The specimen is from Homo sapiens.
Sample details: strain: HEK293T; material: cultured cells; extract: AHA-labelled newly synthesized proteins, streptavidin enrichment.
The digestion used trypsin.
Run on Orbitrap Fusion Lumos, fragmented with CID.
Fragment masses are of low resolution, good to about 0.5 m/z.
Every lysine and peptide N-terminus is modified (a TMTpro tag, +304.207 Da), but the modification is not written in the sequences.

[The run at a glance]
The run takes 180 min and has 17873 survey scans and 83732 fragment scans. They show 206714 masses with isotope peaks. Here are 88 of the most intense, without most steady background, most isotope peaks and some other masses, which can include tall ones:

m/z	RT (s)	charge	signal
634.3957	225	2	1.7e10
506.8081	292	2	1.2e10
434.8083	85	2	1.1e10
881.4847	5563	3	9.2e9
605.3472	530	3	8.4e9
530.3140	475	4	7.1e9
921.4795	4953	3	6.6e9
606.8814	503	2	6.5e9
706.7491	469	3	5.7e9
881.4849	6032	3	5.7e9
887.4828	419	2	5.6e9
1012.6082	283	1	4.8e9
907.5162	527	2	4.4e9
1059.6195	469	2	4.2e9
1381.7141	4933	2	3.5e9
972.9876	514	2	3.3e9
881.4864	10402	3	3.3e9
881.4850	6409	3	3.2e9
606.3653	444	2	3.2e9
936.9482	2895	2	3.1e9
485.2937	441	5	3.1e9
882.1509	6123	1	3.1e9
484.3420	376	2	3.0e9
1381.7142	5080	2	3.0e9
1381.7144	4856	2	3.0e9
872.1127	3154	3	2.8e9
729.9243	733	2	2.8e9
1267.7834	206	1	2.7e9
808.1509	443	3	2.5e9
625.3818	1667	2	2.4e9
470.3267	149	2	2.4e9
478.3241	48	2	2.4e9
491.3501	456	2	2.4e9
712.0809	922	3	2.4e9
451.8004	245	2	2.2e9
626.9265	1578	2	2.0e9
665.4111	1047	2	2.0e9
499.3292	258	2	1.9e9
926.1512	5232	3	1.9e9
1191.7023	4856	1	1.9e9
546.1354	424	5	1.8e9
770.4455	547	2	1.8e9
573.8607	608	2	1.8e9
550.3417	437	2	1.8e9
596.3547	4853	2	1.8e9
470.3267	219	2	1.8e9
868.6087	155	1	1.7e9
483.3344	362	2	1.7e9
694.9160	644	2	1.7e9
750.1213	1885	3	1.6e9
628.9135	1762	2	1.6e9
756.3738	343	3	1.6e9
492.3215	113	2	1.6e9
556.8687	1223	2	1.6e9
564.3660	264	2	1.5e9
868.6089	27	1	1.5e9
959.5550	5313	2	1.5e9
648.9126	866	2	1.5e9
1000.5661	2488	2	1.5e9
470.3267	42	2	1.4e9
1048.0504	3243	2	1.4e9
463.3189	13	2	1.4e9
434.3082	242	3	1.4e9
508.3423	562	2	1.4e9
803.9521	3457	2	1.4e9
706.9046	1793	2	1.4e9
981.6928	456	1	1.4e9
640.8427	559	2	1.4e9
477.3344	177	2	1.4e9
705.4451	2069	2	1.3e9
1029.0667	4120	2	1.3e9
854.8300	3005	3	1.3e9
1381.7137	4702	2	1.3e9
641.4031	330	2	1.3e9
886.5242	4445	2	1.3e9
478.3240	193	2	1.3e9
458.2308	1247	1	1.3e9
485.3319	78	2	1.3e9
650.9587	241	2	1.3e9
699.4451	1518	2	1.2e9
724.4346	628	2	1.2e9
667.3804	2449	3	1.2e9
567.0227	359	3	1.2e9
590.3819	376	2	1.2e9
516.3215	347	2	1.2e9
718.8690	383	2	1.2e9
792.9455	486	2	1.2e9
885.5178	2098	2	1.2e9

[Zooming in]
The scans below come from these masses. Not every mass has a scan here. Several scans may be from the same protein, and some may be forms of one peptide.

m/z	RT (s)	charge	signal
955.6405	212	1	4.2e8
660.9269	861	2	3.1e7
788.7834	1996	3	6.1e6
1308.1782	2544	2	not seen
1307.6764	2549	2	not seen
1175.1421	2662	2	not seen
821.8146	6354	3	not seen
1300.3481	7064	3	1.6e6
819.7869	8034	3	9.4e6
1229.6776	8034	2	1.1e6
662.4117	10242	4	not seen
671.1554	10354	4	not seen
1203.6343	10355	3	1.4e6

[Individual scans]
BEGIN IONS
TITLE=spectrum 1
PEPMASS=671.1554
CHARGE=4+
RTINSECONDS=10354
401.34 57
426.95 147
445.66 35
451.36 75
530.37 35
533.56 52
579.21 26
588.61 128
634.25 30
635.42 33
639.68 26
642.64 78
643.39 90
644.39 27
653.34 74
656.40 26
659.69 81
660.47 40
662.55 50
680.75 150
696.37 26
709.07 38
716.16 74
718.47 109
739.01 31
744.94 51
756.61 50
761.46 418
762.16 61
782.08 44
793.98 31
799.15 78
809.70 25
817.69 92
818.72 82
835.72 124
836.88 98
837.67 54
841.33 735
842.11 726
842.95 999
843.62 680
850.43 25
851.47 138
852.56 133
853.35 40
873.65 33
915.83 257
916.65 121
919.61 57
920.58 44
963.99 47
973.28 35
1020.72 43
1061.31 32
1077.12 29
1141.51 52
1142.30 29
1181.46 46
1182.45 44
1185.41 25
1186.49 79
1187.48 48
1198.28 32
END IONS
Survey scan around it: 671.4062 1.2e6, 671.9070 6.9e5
Proposed sequence: KDNVIRLWEYLLELLR (99%)
Protein: Spectrin beta chain, non-erythrocytic 1 (SPTBN1, Q01082)
Matched peaks: y3 at 401.34, b2^2 at 426.95, y4 at 530.37, b9^3 at 588.61, y5 at 643.39, y5+i at 644.39, b11^3 at 680.75, b12^3 at 718.47, y6 at 756.61, b13^3 at 761.46, b8^2 at 817.69, y14^2 at 915.83, y7 at 919.61, y15^2 at 973.28

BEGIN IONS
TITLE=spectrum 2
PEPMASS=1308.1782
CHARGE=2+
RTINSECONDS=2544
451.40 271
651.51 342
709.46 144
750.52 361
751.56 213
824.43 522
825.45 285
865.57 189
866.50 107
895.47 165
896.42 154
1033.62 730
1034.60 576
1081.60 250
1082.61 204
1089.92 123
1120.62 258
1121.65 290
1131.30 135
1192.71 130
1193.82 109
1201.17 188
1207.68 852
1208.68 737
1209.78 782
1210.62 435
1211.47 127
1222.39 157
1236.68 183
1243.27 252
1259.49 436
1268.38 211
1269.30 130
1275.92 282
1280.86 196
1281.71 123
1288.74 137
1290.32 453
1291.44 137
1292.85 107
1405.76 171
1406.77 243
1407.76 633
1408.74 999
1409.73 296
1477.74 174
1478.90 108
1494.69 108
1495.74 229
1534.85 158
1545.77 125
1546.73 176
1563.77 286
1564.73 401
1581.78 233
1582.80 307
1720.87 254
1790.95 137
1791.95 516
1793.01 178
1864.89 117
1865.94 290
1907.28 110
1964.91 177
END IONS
Proposed sequence: EFQDAGEQ[+0.9840]VVSSPADVAEK (55%); or EFQDAGEQVVSSPADVAEK with an M+1 precursor (30%)
A deamidated peptide is hard to tell from a heavier isotope of the unmodified one.
Protein: 3-hydroxyisobutyrate dehydrogenase, mitochondrial (HIBADH, P31937)
Matched peaks (first sequence): y1 at 451.40, y3 at 651.51, b3 at 709.46, y4 at 750.52, y4+i at 751.56, b4 at 824.43, b4+i at 825.45, y5 at 865.57, y5+i at 866.50, b5 at 895.47, y7 at 1033.62, y7+i at 1034.60, b7 at 1081.60, b7+i at 1082.61, y8 at 1120.62, b8-H2O at 1192.71, b8-H2O+i at 1193.82, y9 at 1207.68, y9+i at 1208.68, y10-H2O at 1288.74, y11 at 1405.76, b10 at 1408.74, b10+i at 1409.73, b11-H2O at 1477.74, b11-H2O+i at 1478.90, b11 at 1495.74, y12 at 1534.85, b12-H2O at 1564.73, b12 at 1582.80, y14 at 1720.87, y15 at 1791.95, y15+i at 1793.01, b15 at 1865.94, b16 at 1964.91

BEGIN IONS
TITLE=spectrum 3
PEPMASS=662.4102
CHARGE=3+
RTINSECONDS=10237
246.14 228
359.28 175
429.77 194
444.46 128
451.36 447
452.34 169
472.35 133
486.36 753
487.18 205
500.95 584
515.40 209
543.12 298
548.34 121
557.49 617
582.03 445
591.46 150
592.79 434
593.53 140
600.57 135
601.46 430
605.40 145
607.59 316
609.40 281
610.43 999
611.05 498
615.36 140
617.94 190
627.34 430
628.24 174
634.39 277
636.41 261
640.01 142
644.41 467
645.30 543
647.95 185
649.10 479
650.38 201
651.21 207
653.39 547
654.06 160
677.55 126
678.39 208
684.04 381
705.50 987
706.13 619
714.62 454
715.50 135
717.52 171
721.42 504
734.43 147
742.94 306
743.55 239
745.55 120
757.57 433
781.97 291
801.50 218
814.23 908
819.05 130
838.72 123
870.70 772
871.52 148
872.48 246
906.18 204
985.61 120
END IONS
Proposed sequence: PLFPQILASIELLAR (99%)
Protein: Serine/threonine-protein kinase B-raf (BRAF, P15056)
Matched peaks: y2 at 246.14, y3 at 359.28, y4 at 472.35, b2 at 515.40, b7^2 at 557.49, b8^2 at 592.79, y5 at 601.46, b9-H2O^2 at 627.34, a3 at 634.39, b9^2 at 636.41, b10-H2O^2 at 684.04, y6 at 714.62, y6+i at 715.50, b11^2 at 757.57, y7 at 801.50, b12^2 at 814.23, b13^2 at 870.70, y8 at 872.48, b14^2 at 906.18, y9 at 985.61

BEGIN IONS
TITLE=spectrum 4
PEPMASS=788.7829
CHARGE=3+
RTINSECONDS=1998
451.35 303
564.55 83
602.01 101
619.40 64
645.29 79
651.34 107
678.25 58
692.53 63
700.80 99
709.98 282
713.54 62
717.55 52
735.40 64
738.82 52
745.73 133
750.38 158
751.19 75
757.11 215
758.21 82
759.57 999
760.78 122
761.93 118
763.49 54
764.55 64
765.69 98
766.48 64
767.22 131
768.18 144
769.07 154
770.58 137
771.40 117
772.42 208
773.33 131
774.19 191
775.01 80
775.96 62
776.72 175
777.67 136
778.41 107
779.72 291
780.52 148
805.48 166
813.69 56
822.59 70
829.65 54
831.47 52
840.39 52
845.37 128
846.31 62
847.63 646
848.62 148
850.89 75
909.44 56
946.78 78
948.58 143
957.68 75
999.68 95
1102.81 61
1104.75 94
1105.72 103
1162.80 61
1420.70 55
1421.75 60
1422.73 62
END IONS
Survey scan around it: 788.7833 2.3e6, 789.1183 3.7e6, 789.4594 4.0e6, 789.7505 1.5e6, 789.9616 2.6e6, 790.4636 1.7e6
Proposed sequence: TAASGIPYHSEVPVSLK (99%)
Protein: Spectrin beta chain, non-erythrocytic 1 (SPTBN1, Q01082)
Matched peaks: y1 at 451.35, y2 at 564.55, b9^2 at 602.01, b10^2 at 645.29, y3 at 651.34, b5 at 692.53, b11-H2O^2 at 700.80, b11^2 at 709.98, y4 or b12-H2O^2 at 750.38, b12^2 at 759.57, b6 at 805.48, y5-H2O at 829.65, y5 at 847.63, y5+i at 848.62, y6 at 946.78, b16-H2O^2 at 948.58, b16^2 at 957.68, y8 at 1162.80

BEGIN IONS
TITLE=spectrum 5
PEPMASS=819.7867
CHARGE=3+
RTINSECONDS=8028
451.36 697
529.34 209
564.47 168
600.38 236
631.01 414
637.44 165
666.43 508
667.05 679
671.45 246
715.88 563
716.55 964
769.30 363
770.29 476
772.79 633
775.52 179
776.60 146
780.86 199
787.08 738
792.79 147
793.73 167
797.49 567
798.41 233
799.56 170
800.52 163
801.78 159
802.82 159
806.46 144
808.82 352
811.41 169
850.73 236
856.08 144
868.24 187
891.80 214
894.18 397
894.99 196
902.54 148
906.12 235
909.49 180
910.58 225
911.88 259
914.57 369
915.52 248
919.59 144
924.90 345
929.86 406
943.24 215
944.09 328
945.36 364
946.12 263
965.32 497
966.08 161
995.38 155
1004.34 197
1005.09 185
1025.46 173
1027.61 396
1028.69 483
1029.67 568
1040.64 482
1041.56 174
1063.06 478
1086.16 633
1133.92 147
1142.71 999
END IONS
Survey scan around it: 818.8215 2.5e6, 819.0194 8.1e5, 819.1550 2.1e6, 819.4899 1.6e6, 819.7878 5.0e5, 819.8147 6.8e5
Proposed sequence: HILGFDTGDAVLNEAAQILR (99%)
Protein: RNA transcription, translation and transport factor protein (RTRAF, Q9Y224)
Matched peaks: y4 at 529.34, y5 at 600.38, b9^2 at 631.01, b10^2 at 666.43, y6 at 671.45, b11^2 at 715.88, b12^2 at 772.79, y15^2 at 793.73, b14^2 at 894.18, y8 at 914.57, y8+i at 915.52, b15^2 at 929.86, b16^2 at 965.32, y9 at 1027.61

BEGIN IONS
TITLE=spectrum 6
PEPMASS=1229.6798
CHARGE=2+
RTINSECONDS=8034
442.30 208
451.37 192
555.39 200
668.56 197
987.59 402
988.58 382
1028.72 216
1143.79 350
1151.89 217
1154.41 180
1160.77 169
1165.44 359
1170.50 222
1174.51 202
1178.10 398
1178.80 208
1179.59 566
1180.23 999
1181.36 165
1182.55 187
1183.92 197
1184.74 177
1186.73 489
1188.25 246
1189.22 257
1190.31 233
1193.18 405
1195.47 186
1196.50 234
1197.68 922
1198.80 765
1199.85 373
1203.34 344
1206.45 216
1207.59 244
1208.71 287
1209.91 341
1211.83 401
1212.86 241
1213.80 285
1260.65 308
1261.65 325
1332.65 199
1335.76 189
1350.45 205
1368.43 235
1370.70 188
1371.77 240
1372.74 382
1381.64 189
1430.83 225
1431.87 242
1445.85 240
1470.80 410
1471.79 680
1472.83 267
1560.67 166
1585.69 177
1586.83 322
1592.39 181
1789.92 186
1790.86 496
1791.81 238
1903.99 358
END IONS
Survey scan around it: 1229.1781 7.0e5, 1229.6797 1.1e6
Proposed sequence: HILGFDTGDAVLNEAAQ[+0.9840]ILR (40%); or HILGFDTGDAVLN[+0.9840]EAAQILR (40%)
Protein: RNA transcription, translation and transport factor protein (RTRAF, Q9Y224), if the peptide is right
Matched peaks (first sequence): b1 at 442.30, b2 at 555.39, b3 at 668.56, b6 at 987.59, y9 at 1028.72, b9 at 1260.65, y13 at 1370.70, b11 at 1430.83, b11+i at 1431.87, y14 at 1471.79, y14+i at 1472.83, y15 at 1586.83, y17 at 1790.86, y17+i at 1791.81, y18 at 1903.99

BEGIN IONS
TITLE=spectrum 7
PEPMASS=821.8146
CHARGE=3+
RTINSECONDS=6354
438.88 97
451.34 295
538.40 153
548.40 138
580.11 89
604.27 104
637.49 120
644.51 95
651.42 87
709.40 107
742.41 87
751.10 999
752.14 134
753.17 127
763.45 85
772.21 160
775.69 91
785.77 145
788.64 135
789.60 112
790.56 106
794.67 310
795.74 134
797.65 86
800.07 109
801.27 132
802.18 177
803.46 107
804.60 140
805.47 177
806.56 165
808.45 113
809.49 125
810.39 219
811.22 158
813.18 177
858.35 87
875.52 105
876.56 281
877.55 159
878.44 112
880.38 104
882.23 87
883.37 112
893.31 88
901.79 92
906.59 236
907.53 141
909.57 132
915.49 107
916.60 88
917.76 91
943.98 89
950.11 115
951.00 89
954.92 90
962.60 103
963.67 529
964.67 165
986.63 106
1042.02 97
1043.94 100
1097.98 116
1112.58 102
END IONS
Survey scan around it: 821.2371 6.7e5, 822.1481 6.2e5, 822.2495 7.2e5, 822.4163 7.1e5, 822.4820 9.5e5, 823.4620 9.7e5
Proposed sequence: AELSVLEQLNVSPQISK (99%)
Protein: tRNA (guanine(37)-N(1))-methyltransferase (TRMT5, Q32P41)
Matched peaks: y1 at 451.34, y2 at 538.40, b9^2 at 644.51, y3 at 651.42, y10^2 at 709.40, b11^2 at 751.10, b12^2 at 794.67, b5 at 804.60, y5 at 876.56, y5+i at 877.55, y6 or b15^2 at 963.67

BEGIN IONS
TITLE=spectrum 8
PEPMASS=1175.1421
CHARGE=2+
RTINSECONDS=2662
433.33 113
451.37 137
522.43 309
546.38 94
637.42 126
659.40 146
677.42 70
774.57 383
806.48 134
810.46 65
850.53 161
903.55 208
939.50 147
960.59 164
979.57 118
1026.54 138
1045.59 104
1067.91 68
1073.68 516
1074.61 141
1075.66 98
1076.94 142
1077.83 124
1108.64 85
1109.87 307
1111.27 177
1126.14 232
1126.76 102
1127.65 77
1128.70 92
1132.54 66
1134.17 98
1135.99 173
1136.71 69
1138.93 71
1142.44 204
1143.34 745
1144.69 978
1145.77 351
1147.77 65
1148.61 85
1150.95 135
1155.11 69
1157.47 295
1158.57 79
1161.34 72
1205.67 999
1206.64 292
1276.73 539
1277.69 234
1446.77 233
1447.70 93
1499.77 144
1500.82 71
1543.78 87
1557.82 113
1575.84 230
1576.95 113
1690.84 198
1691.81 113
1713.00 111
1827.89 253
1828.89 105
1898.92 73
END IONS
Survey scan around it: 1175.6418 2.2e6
Proposed sequence: QLIDEGIAPEEGGVDAK (99%)
Protein: Zinc finger C3HC-type protein 1 (ZC3HC1, Q86WB0)
Matched peaks: b1 at 433.33, y1 at 451.37, y2 at 522.43, b2 at 546.38, y3 at 637.42, b3 at 659.40, b4 at 774.57, y6 at 850.53, b5 at 903.55, b6 at 960.59, y7 at 979.57, a7 at 1045.59, b7 at 1073.68, b7+i at 1074.61, y8 at 1108.64, b8-H2O at 1126.76, b8 at 1144.69, b8+i at 1145.77, y9 at 1205.67, y9+i at 1206.64, y10 at 1276.73, y10+i at 1277.69, y12 at 1446.77, y12+i at 1447.70, b11 at 1499.77, b11+i at 1500.82, y13-H2O at 1557.82, y13 at 1575.84, y13+i at 1576.95, y14 at 1690.84, y14+i at 1691.81, b14 at 1713.00, b15 at 1827.89, b15+i at 1828.89, b16 at 1898.92

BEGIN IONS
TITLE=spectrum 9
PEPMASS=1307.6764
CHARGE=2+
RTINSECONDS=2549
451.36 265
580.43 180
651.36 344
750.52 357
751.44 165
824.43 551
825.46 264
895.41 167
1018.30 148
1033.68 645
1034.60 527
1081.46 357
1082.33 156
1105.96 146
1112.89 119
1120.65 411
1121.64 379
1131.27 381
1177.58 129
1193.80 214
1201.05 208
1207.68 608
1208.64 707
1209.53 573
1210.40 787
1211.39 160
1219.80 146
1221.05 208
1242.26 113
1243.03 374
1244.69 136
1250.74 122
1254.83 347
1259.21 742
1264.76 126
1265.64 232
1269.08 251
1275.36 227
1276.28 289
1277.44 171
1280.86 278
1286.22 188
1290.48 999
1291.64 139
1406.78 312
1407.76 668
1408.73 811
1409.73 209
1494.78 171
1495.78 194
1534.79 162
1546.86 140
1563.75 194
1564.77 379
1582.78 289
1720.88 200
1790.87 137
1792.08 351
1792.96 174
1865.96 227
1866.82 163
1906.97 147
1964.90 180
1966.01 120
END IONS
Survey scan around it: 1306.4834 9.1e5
Proposed sequence: EFQDAGEQVVSSPADVAEK (99%)
Protein: 3-hydroxyisobutyrate dehydrogenase, mitochondrial (HIBADH, P31937)
Matched peaks: y1 at 451.36, y2 at 580.43, y3 at 651.36, y4 at 750.52, y4+i at 751.44, b4 at 824.43, b4+i at 825.46, b5 at 895.41, y7 at 1033.68, y7+i at 1034.60, b7 at 1081.46, b7+i at 1082.33, y8 at 1120.65, y9 at 1207.68, b10 at 1407.76, b11 at 1494.78, b11+i at 1495.78, b12-H2O at 1563.75, b12-NH3 at 1564.77, y15 at 1790.87

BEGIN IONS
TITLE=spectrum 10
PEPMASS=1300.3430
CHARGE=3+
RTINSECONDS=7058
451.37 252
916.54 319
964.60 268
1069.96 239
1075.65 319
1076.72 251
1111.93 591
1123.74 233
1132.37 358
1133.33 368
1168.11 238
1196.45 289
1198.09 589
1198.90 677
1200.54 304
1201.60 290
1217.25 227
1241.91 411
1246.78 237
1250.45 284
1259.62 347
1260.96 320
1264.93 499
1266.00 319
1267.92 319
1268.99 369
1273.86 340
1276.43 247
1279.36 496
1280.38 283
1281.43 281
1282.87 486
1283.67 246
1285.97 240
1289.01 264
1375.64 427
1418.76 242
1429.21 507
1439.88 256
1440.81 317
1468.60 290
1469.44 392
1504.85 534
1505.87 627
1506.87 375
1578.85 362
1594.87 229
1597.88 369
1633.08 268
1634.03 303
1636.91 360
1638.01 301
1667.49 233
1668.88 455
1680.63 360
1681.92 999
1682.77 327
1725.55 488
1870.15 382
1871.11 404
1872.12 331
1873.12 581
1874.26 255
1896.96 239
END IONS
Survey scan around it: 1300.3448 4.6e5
Proposed sequence: QAEAFLN[+0.9840]NQEYVLAHTEMPTTLEGAEAAIK (20%); or QAEAFLNN[+0.9840]QEYVLAHTEMPTTLEGAEAAIK (20%); or QAEAFLNNQ[+0.9840]EYVLAHTEMPTTLEGAEAAIK (15%)
The site of the modification is ambiguous.
Protein: Spectrin beta chain, non-erythrocytic 1 (SPTBN1, Q01082), if the peptide is right
Matched peaks (first sequence): y1 at 451.37, b6 at 964.60, b17-H2O^2 at 1123.74, b17^2 at 1132.37, b18^2 at 1198.09, b19^2 at 1246.78, y24^2 or b23^2 at 1468.60, y12 at 1504.85, y12+i at 1505.87, b27^2 at 1633.08, y27^2 at 1634.03, b14 at 1896.96

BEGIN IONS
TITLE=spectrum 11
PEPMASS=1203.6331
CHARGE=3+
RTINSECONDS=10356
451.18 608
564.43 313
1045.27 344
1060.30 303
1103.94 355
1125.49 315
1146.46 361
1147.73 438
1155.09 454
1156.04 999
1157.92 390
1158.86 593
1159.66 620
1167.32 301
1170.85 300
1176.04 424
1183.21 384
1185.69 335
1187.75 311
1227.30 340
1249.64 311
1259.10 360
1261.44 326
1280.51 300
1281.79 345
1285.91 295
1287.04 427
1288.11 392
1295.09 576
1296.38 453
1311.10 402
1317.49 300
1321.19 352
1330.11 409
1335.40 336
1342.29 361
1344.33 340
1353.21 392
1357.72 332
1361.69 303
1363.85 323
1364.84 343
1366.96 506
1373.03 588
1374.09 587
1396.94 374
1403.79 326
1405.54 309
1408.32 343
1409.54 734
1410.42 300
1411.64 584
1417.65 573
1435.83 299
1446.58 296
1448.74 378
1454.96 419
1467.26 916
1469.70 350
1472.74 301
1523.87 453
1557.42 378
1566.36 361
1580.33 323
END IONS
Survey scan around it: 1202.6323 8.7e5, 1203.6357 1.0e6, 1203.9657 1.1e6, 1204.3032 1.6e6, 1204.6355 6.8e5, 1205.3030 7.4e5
Proposed sequence: LEEASLLHQFQADADDIDAWMLDILK (90%)
Protein: Spectrin beta chain, non-erythrocytic 1 (SPTBN1, Q01082)
Matched peaks: y1 at 451.18, y2 at 564.43, b18^2 at 1158.86, b20^2 at 1287.04, b22^2 at 1409.54, b10 at 1472.74

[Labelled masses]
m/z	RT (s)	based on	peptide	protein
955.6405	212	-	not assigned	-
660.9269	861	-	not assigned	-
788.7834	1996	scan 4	TAASGIPYHSEVPVSLK	SPTBN1
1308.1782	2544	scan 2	EFQDAGEQ[+0.9840]VVSSPADVAEK (uncertain)	HIBADH
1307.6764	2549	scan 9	EFQDAGEQVVSSPADVAEK	HIBADH
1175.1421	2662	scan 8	QLIDEGIAPEEGGVDAK	ZC3HC1
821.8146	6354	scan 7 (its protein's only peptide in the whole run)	AELSVLEQLNVSPQISK	TRMT5 (rests on one peptide)
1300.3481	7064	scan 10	QAEAFLN[+0.9840]NQEYVLAHTEMPTTLEGAEAAIK (only a guess)	SPTBN1, if the peptide is right
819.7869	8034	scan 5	HILGFDTGDAVLNEAAQILR	RTRAF
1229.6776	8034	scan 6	HILGFDTGDAVLNEAAQ[+0.9840]ILR (only a guess)	RTRAF, if the peptide is right
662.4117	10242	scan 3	PLFPQILASIELLAR	BRAF
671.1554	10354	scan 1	KDNVIRLWEYLLELLR	SPTBN1
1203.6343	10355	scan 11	LEEASLLHQFQADADDIDAWMLDILK	SPTBN1

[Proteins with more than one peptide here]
- Scans 1, 4 and 11: 3 peptides of Spectrin beta chain, non-erythrocytic 1 (SPTBN1, Q01082). These scans cover residues 503-518, 740-765 and 2242-2258 of its 2364 residues. Scan 10 may belong here too.